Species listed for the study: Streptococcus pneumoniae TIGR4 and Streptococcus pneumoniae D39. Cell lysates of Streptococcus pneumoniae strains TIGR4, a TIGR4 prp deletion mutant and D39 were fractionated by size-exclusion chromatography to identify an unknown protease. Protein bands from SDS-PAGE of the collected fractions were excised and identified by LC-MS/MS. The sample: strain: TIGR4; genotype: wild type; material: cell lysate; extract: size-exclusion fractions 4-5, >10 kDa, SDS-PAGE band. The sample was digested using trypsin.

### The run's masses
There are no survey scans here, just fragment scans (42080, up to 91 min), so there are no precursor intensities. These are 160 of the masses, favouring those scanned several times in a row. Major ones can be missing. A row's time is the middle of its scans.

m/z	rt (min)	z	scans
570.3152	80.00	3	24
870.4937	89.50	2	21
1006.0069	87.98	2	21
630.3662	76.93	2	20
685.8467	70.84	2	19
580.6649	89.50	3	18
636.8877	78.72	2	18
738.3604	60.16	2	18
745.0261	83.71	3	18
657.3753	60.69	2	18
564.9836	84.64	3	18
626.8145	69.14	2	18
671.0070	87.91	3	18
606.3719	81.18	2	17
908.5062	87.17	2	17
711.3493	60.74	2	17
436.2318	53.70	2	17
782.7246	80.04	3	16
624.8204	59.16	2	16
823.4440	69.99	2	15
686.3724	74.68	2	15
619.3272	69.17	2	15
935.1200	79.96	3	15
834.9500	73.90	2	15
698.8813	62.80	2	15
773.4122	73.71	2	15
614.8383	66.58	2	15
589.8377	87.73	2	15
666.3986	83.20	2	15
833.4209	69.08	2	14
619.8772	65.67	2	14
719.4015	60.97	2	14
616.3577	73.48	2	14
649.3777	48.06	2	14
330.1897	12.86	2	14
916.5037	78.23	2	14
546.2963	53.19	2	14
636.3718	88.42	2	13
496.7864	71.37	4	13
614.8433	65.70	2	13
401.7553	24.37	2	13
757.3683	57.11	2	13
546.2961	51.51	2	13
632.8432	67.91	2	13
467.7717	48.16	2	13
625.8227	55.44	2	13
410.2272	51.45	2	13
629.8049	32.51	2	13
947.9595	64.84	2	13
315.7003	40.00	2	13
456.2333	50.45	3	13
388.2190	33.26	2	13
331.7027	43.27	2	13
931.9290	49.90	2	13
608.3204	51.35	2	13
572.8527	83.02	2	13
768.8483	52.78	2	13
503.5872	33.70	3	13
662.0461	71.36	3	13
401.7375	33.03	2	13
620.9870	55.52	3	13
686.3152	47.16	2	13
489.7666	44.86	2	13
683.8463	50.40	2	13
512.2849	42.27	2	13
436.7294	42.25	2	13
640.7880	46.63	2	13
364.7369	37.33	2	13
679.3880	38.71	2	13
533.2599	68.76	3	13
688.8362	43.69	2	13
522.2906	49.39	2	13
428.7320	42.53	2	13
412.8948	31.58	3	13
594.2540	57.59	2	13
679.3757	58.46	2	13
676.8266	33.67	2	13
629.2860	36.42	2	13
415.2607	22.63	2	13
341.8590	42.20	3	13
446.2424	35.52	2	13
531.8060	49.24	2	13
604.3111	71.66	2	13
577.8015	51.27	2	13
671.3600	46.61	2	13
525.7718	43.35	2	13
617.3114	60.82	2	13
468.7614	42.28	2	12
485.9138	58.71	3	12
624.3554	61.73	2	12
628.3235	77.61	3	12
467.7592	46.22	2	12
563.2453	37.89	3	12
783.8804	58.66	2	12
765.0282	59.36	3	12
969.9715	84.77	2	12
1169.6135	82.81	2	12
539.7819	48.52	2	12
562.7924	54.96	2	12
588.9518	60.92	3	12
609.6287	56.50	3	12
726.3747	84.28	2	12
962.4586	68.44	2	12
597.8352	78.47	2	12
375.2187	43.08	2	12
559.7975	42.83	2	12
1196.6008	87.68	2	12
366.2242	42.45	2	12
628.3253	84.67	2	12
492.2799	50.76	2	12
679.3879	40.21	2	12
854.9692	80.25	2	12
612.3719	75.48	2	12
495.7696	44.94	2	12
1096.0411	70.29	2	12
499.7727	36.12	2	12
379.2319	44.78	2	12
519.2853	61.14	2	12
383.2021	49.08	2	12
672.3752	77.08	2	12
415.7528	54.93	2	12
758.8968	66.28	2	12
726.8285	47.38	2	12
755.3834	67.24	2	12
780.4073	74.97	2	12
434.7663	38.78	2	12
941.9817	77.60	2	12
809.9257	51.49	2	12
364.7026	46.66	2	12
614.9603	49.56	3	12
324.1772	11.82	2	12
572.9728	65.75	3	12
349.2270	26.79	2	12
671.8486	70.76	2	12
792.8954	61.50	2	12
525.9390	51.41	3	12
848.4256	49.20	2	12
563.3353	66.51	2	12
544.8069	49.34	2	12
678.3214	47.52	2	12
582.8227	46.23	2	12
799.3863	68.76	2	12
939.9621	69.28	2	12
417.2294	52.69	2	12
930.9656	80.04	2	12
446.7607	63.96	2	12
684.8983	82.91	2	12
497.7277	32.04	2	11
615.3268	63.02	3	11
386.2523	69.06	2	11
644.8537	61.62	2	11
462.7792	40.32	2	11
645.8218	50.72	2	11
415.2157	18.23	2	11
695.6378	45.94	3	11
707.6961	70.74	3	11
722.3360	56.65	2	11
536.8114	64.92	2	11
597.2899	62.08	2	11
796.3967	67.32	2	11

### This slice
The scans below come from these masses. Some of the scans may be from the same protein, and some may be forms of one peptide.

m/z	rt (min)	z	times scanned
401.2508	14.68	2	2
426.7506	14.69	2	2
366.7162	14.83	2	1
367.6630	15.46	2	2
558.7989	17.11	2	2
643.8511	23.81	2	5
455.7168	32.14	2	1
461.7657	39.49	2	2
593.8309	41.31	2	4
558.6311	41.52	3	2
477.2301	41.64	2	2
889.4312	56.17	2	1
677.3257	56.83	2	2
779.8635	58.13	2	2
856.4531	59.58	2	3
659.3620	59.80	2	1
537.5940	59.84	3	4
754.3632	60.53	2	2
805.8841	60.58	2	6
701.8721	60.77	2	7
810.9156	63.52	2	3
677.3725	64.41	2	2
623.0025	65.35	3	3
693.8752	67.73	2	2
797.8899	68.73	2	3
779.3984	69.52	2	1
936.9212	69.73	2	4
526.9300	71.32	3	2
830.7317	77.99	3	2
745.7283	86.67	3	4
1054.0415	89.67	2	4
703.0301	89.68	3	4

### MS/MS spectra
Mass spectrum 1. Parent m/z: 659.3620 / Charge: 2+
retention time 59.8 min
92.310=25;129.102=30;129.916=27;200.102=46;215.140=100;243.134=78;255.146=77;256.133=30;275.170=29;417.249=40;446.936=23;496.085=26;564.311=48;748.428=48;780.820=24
Fragment ions:
275.17 → y2 +QK
417.25 → y4 +AA
564.31 → y5 +F
748.43 → y7 +AL
243.13 → b2 +LE
129.10 → y1-H2O
215.14 → a2
200.10 → int. AQ
Interpretation: LEAQQALFAAQK (0.90)
Protein: Membrane protein insertase YidC 1 (yidC1, Q97NP5)

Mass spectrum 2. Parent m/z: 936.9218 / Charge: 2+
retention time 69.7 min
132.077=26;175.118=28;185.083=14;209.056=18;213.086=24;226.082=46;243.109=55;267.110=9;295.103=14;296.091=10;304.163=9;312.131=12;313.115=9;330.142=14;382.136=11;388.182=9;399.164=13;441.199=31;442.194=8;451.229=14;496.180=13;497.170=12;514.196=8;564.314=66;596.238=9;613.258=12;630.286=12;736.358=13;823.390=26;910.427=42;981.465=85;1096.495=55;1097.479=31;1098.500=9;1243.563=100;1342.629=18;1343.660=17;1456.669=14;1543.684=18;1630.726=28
Fragment ions:
175.12 → y1 +R
304.16 → y2 +E
451.23 → y3 +F
564.31 → y4 +L
736.36 → y6 +GD
823.39 → y7 +S
910.43 → y8 +S
981.47 → y9 +A
1096.50 → y10 +D
1243.56 → y11 +F
1342.63 → y12 +V
1456.67 → y13 +N
1543.68 → y14 +S
1630.73 → y15 +S
243.11 → b2 +NQ
330.14 → b3 +S
630.29 → b6 +SNV
226.08 → b2-NH3
312.13 → b3-H2O
313.12 → b3-NH3
399.16 → b4-H2O
514.20 → b5-NH3
613.26 → b6-NH3
388.18 → int. SSNV
Interpretation: NQSSNVFDASSGDLFER (0.99)
Protein: Protein-export membrane protein SecG (secG, A0A0H2ZQX6)

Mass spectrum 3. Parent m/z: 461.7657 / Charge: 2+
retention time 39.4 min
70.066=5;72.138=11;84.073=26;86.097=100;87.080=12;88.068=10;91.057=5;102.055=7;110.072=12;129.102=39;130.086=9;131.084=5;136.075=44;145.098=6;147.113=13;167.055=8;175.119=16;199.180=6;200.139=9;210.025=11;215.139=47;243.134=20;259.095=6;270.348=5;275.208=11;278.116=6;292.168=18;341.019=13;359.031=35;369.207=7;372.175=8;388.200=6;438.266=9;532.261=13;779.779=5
Fragment ions:
147.11 → y1 +K
275.21 → y2 +K
438.27 → y3 +Y
243.13 → b2 +LE
372.18 → b3 +E
129.10 → y1-H2O
130.09 → y1-NH3
215.14 → a2
259.10 → int. EE
292.17 → int. YK
86.10 → immonium L/I
102.06 → immonium E
136.08 → immonium Y
Interpretation: LEEIYKK (0.95)
Protein: Regulator of chromosome segregation (rocS, A0A0H2ZKY7)

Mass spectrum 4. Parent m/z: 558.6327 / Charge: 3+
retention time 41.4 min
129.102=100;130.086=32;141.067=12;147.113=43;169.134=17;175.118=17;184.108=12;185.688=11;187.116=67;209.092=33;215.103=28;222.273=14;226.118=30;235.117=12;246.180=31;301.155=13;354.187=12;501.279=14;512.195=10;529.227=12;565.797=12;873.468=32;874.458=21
Fragment ions: no ion series assigned
Interpretation: not identified

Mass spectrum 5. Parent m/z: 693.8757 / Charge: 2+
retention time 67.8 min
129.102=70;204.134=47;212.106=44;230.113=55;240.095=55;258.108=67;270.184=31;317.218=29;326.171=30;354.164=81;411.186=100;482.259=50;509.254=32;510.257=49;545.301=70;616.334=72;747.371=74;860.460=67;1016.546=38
Fragment ions:
204.13 → y2 +GK
317.22 → y3 +L
545.30 → y6 +GGN
616.33 → y7 +A
747.37 → y8 +M
860.46 → y9 +L
1016.55 → y11 +GV
258.11 → b2 +QE
129.10 → y1-H2O
240.10 → b2-H2O
354.16 → b3-NH3
411.19 → b4-NH3
510.26 → b5-NH3
230.11 → a2
Interpretation: QELGVLMAGGNLGK (0.99)
Protein: Sugar ABC transporter, ATP-binding protein (SP_0846, A0A0H2UPF8)

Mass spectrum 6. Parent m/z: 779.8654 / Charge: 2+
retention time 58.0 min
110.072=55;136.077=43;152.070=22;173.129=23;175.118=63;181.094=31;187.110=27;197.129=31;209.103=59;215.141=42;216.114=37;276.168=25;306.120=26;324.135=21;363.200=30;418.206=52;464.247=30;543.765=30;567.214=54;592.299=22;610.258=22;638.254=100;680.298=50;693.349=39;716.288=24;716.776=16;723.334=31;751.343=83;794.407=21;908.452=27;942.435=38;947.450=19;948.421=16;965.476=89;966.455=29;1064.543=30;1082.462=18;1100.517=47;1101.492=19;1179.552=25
Fragment ions: no ion series assigned
Interpretation: none found

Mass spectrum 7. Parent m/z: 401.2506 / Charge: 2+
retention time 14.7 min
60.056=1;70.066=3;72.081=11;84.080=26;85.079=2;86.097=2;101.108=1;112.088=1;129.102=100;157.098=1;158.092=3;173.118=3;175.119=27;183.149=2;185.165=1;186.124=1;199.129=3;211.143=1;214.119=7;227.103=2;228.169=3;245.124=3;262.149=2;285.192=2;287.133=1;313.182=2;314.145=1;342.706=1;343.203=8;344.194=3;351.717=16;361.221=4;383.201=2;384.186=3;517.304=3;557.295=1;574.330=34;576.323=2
Fragment ions:
175.12 → y1 +R
262.15 → y2 +S
361.22 → y3 +V
517.30 → y5 +GV
574.33 → y6 +G
351.72 → y7 2+ +K
228.17 → b2 +VK
285.19 → b3 +G
158.09 → y1-NH3
245.12 → y2-NH3
343.20 → y3-H2O
344.19 → y3-NH3
557.30 → y6-NH3
342.71 → y7-H2O 2+
211.14 → b2-NH3
129.10 → int. GV-CO
157.10 → int. GV
186.12 → int. KG
214.12 → int. GGV
72.08 → immonium V
84.08 → immonium K-NH3
101.11 → immonium K
112.09 → immonium R-NH3
Interpretation: VKGGVVSR (0.99)
Protein: Large ribosomal subunit protein bL20 (rplT, Q04KW7)

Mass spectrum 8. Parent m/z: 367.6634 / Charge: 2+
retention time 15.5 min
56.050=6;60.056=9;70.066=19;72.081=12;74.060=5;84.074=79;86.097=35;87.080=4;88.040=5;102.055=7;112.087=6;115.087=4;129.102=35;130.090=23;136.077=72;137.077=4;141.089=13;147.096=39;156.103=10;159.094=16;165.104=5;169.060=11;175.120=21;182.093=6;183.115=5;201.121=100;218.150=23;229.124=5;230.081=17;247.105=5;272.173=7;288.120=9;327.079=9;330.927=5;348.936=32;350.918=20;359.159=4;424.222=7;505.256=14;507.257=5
Fragment ions: no ion series assigned
Interpretation: not identified

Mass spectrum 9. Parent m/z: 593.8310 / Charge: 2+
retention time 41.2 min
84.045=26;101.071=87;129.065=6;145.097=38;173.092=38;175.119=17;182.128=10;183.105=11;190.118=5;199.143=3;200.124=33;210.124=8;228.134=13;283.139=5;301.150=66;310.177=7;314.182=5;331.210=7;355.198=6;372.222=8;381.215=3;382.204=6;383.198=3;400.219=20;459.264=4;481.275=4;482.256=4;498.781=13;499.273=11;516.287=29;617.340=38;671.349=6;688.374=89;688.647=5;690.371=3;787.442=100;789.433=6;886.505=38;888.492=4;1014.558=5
Fragment ions:
175.12 → y1 +R
331.21 → y3 +GV
459.26 → y4 +Q
516.29 → y5 +G
617.34 → y6 +T
688.37 → y7 +A
787.44 → y8 +V
886.51 → y9 +V
1014.56 → y10 +Q
173.09 → b2 +TA
301.15 → b3 +Q
400.22 → b4 +V
314.18 → y3-NH3
671.35 → y7-NH3
498.78 → y10-H2O 2+
499.27 → y10-NH3 2+
283.14 → b3-H2O
382.20 → b4-H2O
383.20 → b4-NH3
481.28 → b5-H2O
482.26 → b5-NH3
145.10 → a2
372.22 → a4
199.14 → int. VV
228.13 → int. QV
84.05 → immonium Q-NH3
101.07 → immonium Q
Interpretation: TAQVVATGQGVR (0.99)
Protein: Co-chaperonin GroES (groES, Q04IQ2)

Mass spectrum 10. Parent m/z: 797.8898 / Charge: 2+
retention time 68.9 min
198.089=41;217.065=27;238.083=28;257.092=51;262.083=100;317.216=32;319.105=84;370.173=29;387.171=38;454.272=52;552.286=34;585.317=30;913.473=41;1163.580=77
Fragment ions:
317.22 → y3 +GLK
454.27 → y4 +H
585.32 → y5 +M
1163.58 → y10
262.08 → b2 +M(ox)N
319.11 → b3 +G
Interpretation: M(ox)NGLSYSQLMHGLK (0.90)
Protein: Large ribosomal subunit protein bL20 (rplT, Q04KW7)

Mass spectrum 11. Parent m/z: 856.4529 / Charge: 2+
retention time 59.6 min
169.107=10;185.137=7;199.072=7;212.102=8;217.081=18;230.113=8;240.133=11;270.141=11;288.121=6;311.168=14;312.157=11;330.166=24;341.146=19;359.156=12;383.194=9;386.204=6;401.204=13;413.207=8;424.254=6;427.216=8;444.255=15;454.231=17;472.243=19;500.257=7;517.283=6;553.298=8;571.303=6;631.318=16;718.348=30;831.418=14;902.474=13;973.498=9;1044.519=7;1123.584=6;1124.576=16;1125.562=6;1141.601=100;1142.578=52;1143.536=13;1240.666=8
Fragment ions:
517.28 → y4
631.32 → y6 +GG
718.35 → y7 +S
831.42 → y8 +L
902.47 → y9 +A
973.50 → y10 +A
1141.60 → y12 +PA
1240.67 → y13 +V
230.11 → b3 +AAS
359.16 → b4 +E
472.24 → b5 +L
571.30 → b6 +V
386.20 → y3-NH3
1123.58 → y12-H2O
1124.58 → y12-NH3
212.10 → b3-H2O
341.15 → b4-H2O
454.23 → b5-H2O
553.30 → b6-H2O
199.07 → int. SE-H2O
217.08 → int. SE
240.13 → int. PAA
288.12 → int. ASE
312.16 → int. SEL-H2O
330.17 → int. SEL
401.20 → int. ASEL
424.25 → int. PAAAL
Interpretation: AASELVPAAALSGGNQQK (0.99)
Protein: Sugar ABC transporter, ATP-binding protein (SP_0846, A0A0H2UPF8)

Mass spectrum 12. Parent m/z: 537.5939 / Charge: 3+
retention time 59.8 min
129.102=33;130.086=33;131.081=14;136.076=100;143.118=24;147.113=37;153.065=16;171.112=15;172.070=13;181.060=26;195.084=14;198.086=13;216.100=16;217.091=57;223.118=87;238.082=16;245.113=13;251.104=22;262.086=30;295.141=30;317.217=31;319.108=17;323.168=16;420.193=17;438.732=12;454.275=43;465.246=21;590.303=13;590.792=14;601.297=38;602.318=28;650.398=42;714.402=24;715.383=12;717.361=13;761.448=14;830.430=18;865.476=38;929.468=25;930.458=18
Compared with scan 10, this peptide measures about 15.99 Da heavier. The peaks in common include that scan's b2, b3, y3 and y4.
Fragment ions:
147.11 → y1 +K
317.22 → y3 +GL
454.28 → y4 +H
714.40 → y6 +LM(ox)
465.25 → y8 2+ +SQ
590.30 → y10 2+ +SY
262.09 → b2 +M(ox)N
319.11 → b3 +G
129.10 → y1-H2O
130.09 → y1-NH3
650.40 → y6-CH4SO
198.09 → b2-CH4SO
136.08 → immonium Y
Interpretation: M(ox)NGLSYSQLM(ox)HGLK (0.99)
Protein: Large ribosomal subunit protein bL20 (rplT, Q04KW7)

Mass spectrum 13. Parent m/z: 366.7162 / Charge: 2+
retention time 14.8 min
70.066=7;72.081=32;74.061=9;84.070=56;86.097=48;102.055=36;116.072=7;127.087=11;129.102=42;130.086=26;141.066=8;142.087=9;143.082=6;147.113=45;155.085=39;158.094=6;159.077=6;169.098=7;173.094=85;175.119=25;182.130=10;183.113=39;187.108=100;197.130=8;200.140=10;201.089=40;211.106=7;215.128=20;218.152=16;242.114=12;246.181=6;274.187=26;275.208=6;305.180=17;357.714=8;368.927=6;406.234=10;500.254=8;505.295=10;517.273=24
Fragment ions:
147.11 → y1 +K
246.18 → y2 +V
505.30 → y5 +GTT
129.10 → y1-H2O
130.09 → y1-NH3
211.11 → b2-NH3
200.14 → a2
357.71 → p-H2O 2+
72.08 → immonium V
74.06 → immonium T
Interpretation: QVGTTVK (0.25) / VSNLTAK (0.10)
Different peptides fit this precursor.
Protein: Membrane lipoprotein TmpC (SPD_0739, A0A0H2ZR79), if the peptide is right

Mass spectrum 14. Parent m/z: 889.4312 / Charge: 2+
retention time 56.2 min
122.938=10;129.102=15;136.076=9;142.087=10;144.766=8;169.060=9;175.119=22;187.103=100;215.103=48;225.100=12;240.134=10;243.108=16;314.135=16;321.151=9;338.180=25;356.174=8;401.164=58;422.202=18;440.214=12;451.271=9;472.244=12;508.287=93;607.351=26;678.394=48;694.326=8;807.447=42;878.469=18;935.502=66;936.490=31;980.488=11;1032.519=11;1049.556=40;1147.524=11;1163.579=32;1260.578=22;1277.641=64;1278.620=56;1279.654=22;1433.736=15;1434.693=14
Fragment ions:
175.12 → y1 +R
338.18 → y2 +Y
451.27 → y3 +L
508.29 → y4 +G
607.35 → y5 +V
678.39 → y6 +A
807.45 → y7 +E
878.47 → y8 +A
935.50 → y9 +G
1049.56 → y10 +N
1163.58 → y11 +N
1277.64 → y12 +N
1433.74 → y14 +GV
215.10 → b2 +DV
401.16 → b4 +EG
321.15 → y2-NH3
1032.52 → y10-NH3
1260.58 → y12-NH3
243.11 → int. NGA
136.08 → immonium Y
Interpretation: DVEGVNNNGAEAVGLYR selected as M+1 (0.90)
Protein: Phosphoenolpyruvate-protein phosphotransferase (ptsI, A0A0H2ZMY1)

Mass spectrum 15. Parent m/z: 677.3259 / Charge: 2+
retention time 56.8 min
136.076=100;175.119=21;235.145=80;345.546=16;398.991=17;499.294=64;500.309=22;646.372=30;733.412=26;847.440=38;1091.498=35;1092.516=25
Fragment ions:
175.12 → y1 +R
499.29 → y4 +PQV
646.37 → y5 +F
733.41 → y6 +S
847.44 → y7 +N
1091.50 → y9 +DE
235.15 → a2
136.08 → immonium Y
Interpretation: VYDENSFPQVR (0.99)
Protein: Glucokinase (gki, A0A0H2ZPW6)

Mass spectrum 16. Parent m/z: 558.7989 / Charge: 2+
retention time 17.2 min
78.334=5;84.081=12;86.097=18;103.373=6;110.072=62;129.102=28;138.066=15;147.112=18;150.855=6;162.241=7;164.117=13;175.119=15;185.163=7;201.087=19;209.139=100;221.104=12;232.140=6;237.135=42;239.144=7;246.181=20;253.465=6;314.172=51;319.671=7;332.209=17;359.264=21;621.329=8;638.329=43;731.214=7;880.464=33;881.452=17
Fragment ions:
175.12 → y1 +R
638.33 → y5
319.67 → y5 2+
880.46 → y7 +LE
237.14 → b2 +HV
332.21 → b3-H2O
209.14 → a2
86.10 → immonium L/I
110.07 → immonium H
Interpretation: HVLEPHQTR (0.90)
Protein: Membrane protein insertase YidC 1 (yidC1, Q97NP5)

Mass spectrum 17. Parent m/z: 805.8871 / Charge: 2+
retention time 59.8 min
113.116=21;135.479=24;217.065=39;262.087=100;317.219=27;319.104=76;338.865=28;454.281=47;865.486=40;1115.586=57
Same neutral mass as scan 12, at another charge and at about the same time. Recurring here: that scan's b2, b3, y3 and y4.
Fragment ions:
317.22 → y3 +GLK
454.28 → y4 +H
262.09 → b2 +M(ox)N
319.10 → b3 +G
865.49 → y8-CH4SO
1115.59 → y10-CH4SO
Interpretation: M(ox)NGLSYSQLM(ox)HGLK (0.90)
Protein: Large ribosomal subunit protein bL20 (rplT, Q04KW7)

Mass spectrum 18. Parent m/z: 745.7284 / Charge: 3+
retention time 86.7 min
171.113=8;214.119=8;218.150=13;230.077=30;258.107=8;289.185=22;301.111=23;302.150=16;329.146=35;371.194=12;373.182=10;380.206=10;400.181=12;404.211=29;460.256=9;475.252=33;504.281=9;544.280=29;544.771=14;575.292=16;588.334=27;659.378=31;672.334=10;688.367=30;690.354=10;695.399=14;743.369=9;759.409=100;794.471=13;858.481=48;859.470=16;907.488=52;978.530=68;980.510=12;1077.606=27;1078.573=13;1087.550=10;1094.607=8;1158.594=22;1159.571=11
Fragment ions:
218.15 → y2 +AK
289.19 → y3 +A
404.21 → y4 +D
475.25 → y5 +A
588.33 → y6 +L
659.38 → y7 +A
907.49 → y9 +FT
978.53 → y10 +A
1077.61 → y11 +V
980.51 → y20 2+
460.26 → b4
575.29 → b5 +D
688.37 → b6 +L
759.41 → b7 +A
380.21 → b7 2+
858.48 → b8 +V
1087.55 → b10 +ND
544.28 → b10 2+
1158.59 → b11 +A
171.11 → int. AV
214.12 → int. VN
230.08 → int. ND
258.11 → int. ADA
329.15 → int. VND
371.19 → int. ADLA
400.18 → int. AVND
Interpretation: KM(ox)LADLAVNDAVAFTALADAAK (0.99)
Protein: Large ribosomal subunit protein bL20 (rplT, Q04KW7)

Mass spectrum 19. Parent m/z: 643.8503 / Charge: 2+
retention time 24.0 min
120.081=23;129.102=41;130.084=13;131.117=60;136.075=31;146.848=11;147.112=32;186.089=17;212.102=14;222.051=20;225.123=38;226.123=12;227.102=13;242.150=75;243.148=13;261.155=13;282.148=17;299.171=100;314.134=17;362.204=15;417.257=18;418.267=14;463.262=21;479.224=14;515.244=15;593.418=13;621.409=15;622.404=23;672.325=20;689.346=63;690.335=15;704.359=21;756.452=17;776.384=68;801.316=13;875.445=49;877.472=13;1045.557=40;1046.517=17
Fragment ions:
147.11 → y1 +K
261.16 → y2 +N
362.20 → y3 +T
689.35 → y6 +PET
776.38 → y7 +S
875.45 → y8 +V
1045.56 → y10 +GI
242.15 → b2 +IQ
299.17 → b3 +G
129.10 → y1-H2O
130.08 → y1-NH3
672.33 → y6-NH3
225.12 → b2-NH3
282.15 → b3-NH3
227.10 → int. PE
314.13 → int. SPE
Interpretation: IQGIVSPETTNK (0.99)
Protein: Sugar ABC transporter, ATP-binding protein (SP_0846, A0A0H2UPF8)

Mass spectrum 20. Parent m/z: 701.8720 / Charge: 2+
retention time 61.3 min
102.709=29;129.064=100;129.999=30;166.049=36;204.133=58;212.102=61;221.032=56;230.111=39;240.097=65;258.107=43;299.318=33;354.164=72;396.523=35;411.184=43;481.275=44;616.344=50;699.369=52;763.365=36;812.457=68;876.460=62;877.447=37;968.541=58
Against scan 5, the neutral mass is about 15.99 Da heavier. The peaks in common include scan 5's b2, y2 and y7. Moved by the same mass: that scan's y8 to 763.37, y9 to 876.46.
Fragment ions:
204.13 → y2 +GK
616.34 → y7
763.37 → y8 +M(ox)
876.46 → y9 +L
258.11 → b2 +QE
812.46 → y9-CH4SO
968.54 → y11-CH4SO
240.10 → b2-H2O
354.16 → b3-NH3
411.18 → b4-NH3
230.11 → a2
129.06 → int. AG
Interpretation: QELGVLM(ox)AGGNLGK (0.90)
Protein: Sugar ABC transporter, ATP-binding protein (SP_0846, A0A0H2UPF8)

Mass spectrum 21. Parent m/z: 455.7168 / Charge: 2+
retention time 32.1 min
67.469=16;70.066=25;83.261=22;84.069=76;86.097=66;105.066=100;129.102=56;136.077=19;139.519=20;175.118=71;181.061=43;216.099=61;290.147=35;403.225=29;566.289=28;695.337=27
Fragment ions:
175.12 → y1 +R
290.15 → y2 +D
403.23 → y3 +I
566.29 → y4 +Y
695.34 → y5 +E
216.10 → b2 +SQ
86.10 → immonium L/I
136.08 → immonium Y
Interpretation: SQEYIDR (0.99)
Protein: Membrane protein, putative (SPD_0155, A0A0H2ZPF5)

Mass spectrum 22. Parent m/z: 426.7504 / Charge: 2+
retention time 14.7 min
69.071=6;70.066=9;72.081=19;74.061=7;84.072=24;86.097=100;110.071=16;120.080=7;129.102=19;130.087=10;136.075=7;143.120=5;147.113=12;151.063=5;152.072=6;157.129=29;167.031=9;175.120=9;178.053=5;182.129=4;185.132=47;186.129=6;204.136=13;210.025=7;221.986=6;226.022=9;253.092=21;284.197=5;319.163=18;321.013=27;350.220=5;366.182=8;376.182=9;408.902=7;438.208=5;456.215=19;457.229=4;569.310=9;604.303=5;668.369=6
Fragment ions:
147.11 → y1 +K
204.14 → y2 +G
319.16 → y3 +D
456.22 → y4 +H
569.31 → y5 +I
668.37 → y6 +V
284.20 → b3 +IAV
129.10 → y1-H2O
130.09 → y1-NH3
438.21 → y4-H2O
253.09 → int. HD
350.22 → int. VIH
366.18 → int. IHD
72.08 → immonium V
86.10 → immonium L/I
110.07 → immonium H
Interpretation: IAVIHDGK (0.99)
Protein: Sugar ABC transporter, ATP-binding protein (SP_0846, A0A0H2UPF8)

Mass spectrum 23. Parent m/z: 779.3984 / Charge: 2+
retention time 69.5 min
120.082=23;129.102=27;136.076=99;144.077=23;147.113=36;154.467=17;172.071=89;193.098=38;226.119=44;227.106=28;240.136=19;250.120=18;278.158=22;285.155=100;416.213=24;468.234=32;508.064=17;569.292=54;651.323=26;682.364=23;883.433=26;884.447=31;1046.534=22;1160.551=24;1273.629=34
Fragment ions:
147.11 → y1 +K
569.29 → y5
682.36 → y6 +I
1160.55 → y10
1273.63 → y11 +L
172.07 → b2 +NG
285.16 → b3 +I
129.10 → y1-H2O
144.08 → a2
416.21 → int. SNIT
136.08 → immonium Y
Interpretation: NGILNYSNITSYAK (0.99)
Protein: Sugar ABC transporter, ATP-binding protein (SP_0846, A0A0H2UPF8)

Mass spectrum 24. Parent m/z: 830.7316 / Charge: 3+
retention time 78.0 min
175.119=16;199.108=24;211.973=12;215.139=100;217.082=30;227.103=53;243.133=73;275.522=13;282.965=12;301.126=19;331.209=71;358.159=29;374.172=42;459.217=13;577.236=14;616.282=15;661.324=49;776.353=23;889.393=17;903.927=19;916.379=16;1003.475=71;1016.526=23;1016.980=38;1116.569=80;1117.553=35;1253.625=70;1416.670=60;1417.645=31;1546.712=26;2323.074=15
Fragment ions:
175.12 → y1 +R
331.21 → y3 +VG
661.32 → y6 +QSD
776.35 → y7 +D
1003.48 → y9 +NL
1116.57 → y10 +L
1253.63 → y11 +H
1416.67 → y12 +Y
243.13 → b2 +IE
358.16 → b3 +D
459.22 → b4 +T
215.14 → a2
199.11 → int. TP
217.08 → int. DT
227.10 → int. PE
374.17 → int. PEF
Interpretation: IEDTPEFLEYHLNLDQSDVGR (0.99)
Protein: RNA-binding protein KhpA (khpA, A0A0H2ZMB4)

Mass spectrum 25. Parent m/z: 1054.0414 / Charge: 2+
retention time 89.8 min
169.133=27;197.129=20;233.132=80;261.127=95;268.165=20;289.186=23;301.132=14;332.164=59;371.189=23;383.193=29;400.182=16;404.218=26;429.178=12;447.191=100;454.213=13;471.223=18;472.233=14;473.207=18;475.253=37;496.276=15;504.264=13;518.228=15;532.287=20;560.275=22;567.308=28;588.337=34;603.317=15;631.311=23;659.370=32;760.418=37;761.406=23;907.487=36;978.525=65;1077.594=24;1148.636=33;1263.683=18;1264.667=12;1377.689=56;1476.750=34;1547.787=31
Compared with scan 18, this peptide measures about 128.10 Da lighter. Shared peaks include scan 18's y3, y4, y5, y6, y7, y9, y10 and y11. Moved by the same mass: scan 18's b4 to 332.16 (b3 here), b5 to 447.19 (b4 here), b6 to 560.28 (b5 here), b7 to 631.31 (b6 here).
Fragment ions:
289.19 → y3 +AAK
404.22 → y4 +D
475.25 → y5 +A
588.34 → y6 +L
659.37 → y7 +A
760.42 → y8 +T
907.49 → y9 +F
978.53 → y10 +A
1077.59 → y11 +V
1148.64 → y12 +A
1377.69 → y14 +ND
1476.75 → y15 +V
1547.79 → y16 +A
261.13 → b2 +M(ox)L
332.16 → b3 +A
447.19 → b4 +D
560.28 → b5 +L
631.31 → b6 +A
197.13 → b2-CH4SO
268.17 → b3-CH4SO
383.19 → b4-CH4SO
429.18 → b4-H2O
496.28 → b5-CH4SO
233.13 → a2
603.32 → a6
371.19 → int. ADLA
400.18 → int. AVND
Interpretation: M(ox)LADLAVNDAVAFTALADAAK (0.99)
Protein: Large ribosomal subunit protein bL20 (rplT, Q04KW7)

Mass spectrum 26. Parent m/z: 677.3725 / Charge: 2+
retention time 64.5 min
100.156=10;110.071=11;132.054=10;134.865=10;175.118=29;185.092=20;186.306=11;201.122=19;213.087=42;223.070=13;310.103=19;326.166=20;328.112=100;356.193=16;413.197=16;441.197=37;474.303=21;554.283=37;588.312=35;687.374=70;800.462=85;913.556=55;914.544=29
Fragment ions:
175.12 → y1 +R
588.31 → y5
687.37 → y6 +V
800.46 → y7 +I
913.56 → y8 +L
213.09 → b2 +DP
328.11 → b3 +D
441.20 → b4 +L
554.28 → b5 +L
356.19 → y3-NH3
310.10 → b3-H2O
185.09 → a2
Interpretation: DPDLLIVSQPTR (0.99)
Protein: Sugar ABC transporter, ATP-binding protein (SP_0846, A0A0H2UPF8)

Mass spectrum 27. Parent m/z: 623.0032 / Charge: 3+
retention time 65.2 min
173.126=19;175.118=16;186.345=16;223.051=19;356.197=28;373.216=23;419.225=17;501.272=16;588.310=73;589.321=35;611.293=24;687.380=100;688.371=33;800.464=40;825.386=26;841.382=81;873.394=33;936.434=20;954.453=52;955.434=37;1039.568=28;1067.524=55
Relative to scan 26, the neutral mass is about 513.26 Da heavier. Recurring here: scan 26's y1, y5, y6 and y7. Shifted by that mass: that scan's b3 to 841.38 (b7 here), b4 to 954.45 (b8 here), b5 to 1067.52 (b9 here).
Fragment ions:
175.12 → y1 +R
373.22 → y3 +PT
501.27 → y4 +Q
588.31 → y5 +S
687.38 → y6 +V
800.46 → y7 +I
841.38 → b7
954.45 → b8 +L
1067.52 → b9 +L
356.20 → y3-NH3
936.43 → b8-H2O
Interpretation: EIDRDPDLLIVSQPTR (0.99)
Protein: Sugar ABC transporter, ATP-binding protein (SP_0846, A0A0H2UPF8)

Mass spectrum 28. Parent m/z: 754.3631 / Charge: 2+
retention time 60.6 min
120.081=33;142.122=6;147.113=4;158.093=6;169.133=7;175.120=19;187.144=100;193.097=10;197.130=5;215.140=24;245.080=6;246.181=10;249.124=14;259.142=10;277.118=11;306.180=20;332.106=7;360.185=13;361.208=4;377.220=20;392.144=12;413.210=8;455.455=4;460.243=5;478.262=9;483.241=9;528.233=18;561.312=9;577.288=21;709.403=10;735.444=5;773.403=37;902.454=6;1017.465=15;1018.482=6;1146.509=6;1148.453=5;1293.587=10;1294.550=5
Fragment ions:
147.11 → y1 +K
246.18 → y2 +V
361.21 → y3 +D
577.29 → y5 +SE
773.40 → y7 +PV
902.45 → y8 +E
1017.47 → y9 +D
1146.51 → y10 +E
1293.59 → y11 +F
215.14 → b2 +TI
1018.48 → b9
197.13 → b2-H2O
187.14 → a2
249.12 → int. FE-CO
277.12 → int. FE
392.14 → int. FED
528.23 → int. PVSED
120.08 → immonium F
Interpretation: TIFEDEPVSEDVK (0.99)
Protein: Regulator of chromosome segregation (rocS, A0A0H2ZKY7)

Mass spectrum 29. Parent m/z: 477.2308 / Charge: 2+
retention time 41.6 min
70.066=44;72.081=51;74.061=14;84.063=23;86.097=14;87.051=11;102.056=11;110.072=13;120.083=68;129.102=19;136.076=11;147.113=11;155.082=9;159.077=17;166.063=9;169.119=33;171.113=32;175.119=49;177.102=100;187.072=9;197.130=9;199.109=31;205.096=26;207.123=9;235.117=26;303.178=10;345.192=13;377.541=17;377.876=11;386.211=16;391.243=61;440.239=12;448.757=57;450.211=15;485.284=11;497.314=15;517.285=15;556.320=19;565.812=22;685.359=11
Fragment ions:
175.12 → y1 +R
303.18 → y2 +Q
450.21 → y3 +M(ox)
205.10 → b2 +GF
485.28 → y4-CH4SO
556.32 → y5-CH4SO
685.36 → y6-CH4SO
177.10 → a2
72.08 → immonium V
102.06 → immonium E
120.08 → immonium F
Interpretation: GFEAVM(ox)QR (0.98)
Protein: Protein-export membrane protein SecG (secG, A0A0H2ZQX6)

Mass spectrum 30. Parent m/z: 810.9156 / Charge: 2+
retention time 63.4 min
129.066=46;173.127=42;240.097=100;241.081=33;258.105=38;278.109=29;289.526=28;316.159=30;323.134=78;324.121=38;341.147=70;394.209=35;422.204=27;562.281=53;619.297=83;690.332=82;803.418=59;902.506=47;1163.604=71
Fragment ions:
562.28 → y5
619.30 → y6 +G
690.33 → y7 +A
803.42 → y8 +L
902.51 → y9 +V
1163.60 → y12 +GGF
258.11 → b2 +EQ
240.10 → b2-H2O
241.08 → b2-NH3
341.15 → b3-H2O
129.07 → int. AG
Interpretation: EQTVGGFVLAGSAQEK (0.90)
Protein: Co-chaperonin GroES (groES, Q04IQ2)

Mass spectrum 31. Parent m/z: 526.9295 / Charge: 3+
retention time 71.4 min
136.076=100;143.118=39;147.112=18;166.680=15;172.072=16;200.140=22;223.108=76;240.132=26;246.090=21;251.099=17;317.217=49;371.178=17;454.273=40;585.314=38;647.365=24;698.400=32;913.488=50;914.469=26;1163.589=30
Compared with scan 10, this peptide measures about 16.00 Da lighter. Recurring here: scan 10's y3, y4, y5 and y10. Moved by the same mass: that scan's b2 to 246.09.
Fragment ions:
147.11 → y1 +K
317.22 → y3 +GL
454.27 → y4 +H
585.31 → y5 +M
698.40 → y6 +L
913.49 → y8 +SQ
1163.59 → y10 +SY
246.09 → b2 +MN
172.07 → int. NG
136.08 → immonium Y
Interpretation: MNGLSYSQLMHGLK (0.99)
Protein: Large ribosomal subunit protein bL20 (rplT, Q04KW7)

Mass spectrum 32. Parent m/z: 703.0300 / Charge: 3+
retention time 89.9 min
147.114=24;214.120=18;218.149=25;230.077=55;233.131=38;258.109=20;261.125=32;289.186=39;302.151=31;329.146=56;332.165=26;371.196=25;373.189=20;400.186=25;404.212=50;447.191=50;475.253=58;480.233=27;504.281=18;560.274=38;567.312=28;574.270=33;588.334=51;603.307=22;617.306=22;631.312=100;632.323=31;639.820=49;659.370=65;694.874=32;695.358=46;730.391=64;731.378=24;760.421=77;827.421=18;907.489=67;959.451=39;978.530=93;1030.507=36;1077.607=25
Same neutral mass as scan 25, at another charge and at about the same time. Recurring here: scan 25's y4, y5, y6, y7, y8, y9, y10 and y11.
Fragment ions:
147.11 → y1 +K
218.15 → y2 +A
289.19 → y3 +A
404.21 → y4 +D
475.25 → y5 +A
588.33 → y6 +L
659.37 → y7 +A
760.42 → y8 +T
907.49 → y9 +F
978.53 → y10 +A
1077.61 → y11 +V
632.32 → y13 2+ +DA
261.13 → b2 +M(ox)L
332.17 → b3 +A
447.19 → b4 +D
560.27 → b5 +L
631.31 → b6 +A
730.39 → b7 +V
959.45 → b9 +ND
1030.51 → b10 +A
567.31 → b6-CH4SO
233.13 → a2
214.12 → int. VN
230.08 → int. ND
258.11 → int. ADA
329.15 → int. VND
400.19 → int. AVND
Interpretation: M(ox)LADLAVNDAVAFTALADAAK (0.99)
Protein: Large ribosomal subunit protein bL20 (rplT, Q04KW7)

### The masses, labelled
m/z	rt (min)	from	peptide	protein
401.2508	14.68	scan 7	VKGGVVSR	rplT
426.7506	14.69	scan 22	IAVIHDGK	Sugar ABC transporter, ATP-binding protein (A0A0H2UPF8)
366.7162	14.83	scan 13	QVGTTVK (only a guess)	Membrane lipoprotein TmpC (A0A0H2ZR79), if the peptide is right
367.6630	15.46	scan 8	not assigned	-
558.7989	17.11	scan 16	HVLEPHQTR	yidC1
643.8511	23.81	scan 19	IQGIVSPETTNK	Sugar ABC transporter, ATP-binding protein (A0A0H2UPF8)
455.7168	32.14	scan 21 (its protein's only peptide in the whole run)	SQEYIDR	Membrane protein, putative (A0A0H2ZPF5) (rests on one peptide)
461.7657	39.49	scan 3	LEEIYKK	rocS
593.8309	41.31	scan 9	TAQVVATGQGVR	groES
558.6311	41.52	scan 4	not assigned	-
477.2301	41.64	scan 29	GFEAVM(ox)QR	secG
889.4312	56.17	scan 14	DVEGVNNNGAEAVGLYR selected as M+1	ptsI
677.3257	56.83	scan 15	VYDENSFPQVR	gki
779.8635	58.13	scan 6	not assigned	-
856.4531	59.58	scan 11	AASELVPAAALSGGNQQK	Sugar ABC transporter, ATP-binding protein (A0A0H2UPF8)
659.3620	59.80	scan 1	LEAQQALFAAQK	yidC1
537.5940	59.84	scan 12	M(ox)NGLSYSQLM(ox)HGLK	rplT
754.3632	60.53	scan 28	TIFEDEPVSEDVK	rocS
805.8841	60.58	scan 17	M(ox)NGLSYSQLM(ox)HGLK	rplT
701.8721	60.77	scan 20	QELGVLM(ox)AGGNLGK	Sugar ABC transporter, ATP-binding protein (A0A0H2UPF8)
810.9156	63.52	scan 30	EQTVGGFVLAGSAQEK	groES
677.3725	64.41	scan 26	DPDLLIVSQPTR	Sugar ABC transporter, ATP-binding protein (A0A0H2UPF8)
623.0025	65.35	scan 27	EIDRDPDLLIVSQPTR	Sugar ABC transporter, ATP-binding protein (A0A0H2UPF8)
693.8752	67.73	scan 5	QELGVLMAGGNLGK	Sugar ABC transporter, ATP-binding protein (A0A0H2UPF8)
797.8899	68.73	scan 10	M(ox)NGLSYSQLMHGLK	rplT
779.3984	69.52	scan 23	NGILNYSNITSYAK	Sugar ABC transporter, ATP-binding protein (A0A0H2UPF8)
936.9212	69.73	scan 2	NQSSNVFDASSGDLFER	secG
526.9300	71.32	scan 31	MNGLSYSQLMHGLK	rplT
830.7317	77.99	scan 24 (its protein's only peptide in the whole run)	IEDTPEFLEYHLNLDQSDVGR	khpA (rests on one peptide)
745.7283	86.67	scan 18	KM(ox)LADLAVNDAVAFTALADAAK	rplT
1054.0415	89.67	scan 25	M(ox)LADLAVNDAVAFTALADAAK	rplT
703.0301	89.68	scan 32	M(ox)LADLAVNDAVAFTALADAAK	rplT

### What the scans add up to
- Scans 1 and 16: 2 peptides of Membrane protein insertase YidC 1 (yidC1, Q97NP5). These scans cover residues 98-106 and 117-128 of its 308 residues.
- Scans 2 and 29: 2 peptides of Protein-export membrane protein SecG (secG, A0A0H2ZQX6). These scans cover residues 27-43 and 48-55 of its 77 residues.
- Scans 3 and 28: 2 peptides of Regulator of chromosome segregation (rocS, A0A0H2ZKY7). These scans cover residues 51-70 of its 163 residues.
- Scans 5, 11, 19, 20, 22, 23, 26 and 27: 7 peptides of Sugar ABC transporter, ATP-binding protein (SP_0846, A0A0H2UPF8). These scans cover residues 371-384, 394-411, 417-432 and 473-506 of its 511 residues.
- Scans 7, 10, 12, 17, 18, 25, 31 and 32: 4 peptides of Large ribosomal subunit protein bL20 (rplT, Q04KW7). These scans cover residues 4-11, 71-84 and 93-114 of its 119 residues.
- Scans 9 and 30: 2 peptides of Co-chaperonin GroES (groES, Q04IQ2). These scans cover residues 17-32 and 35-46 of its 94 residues.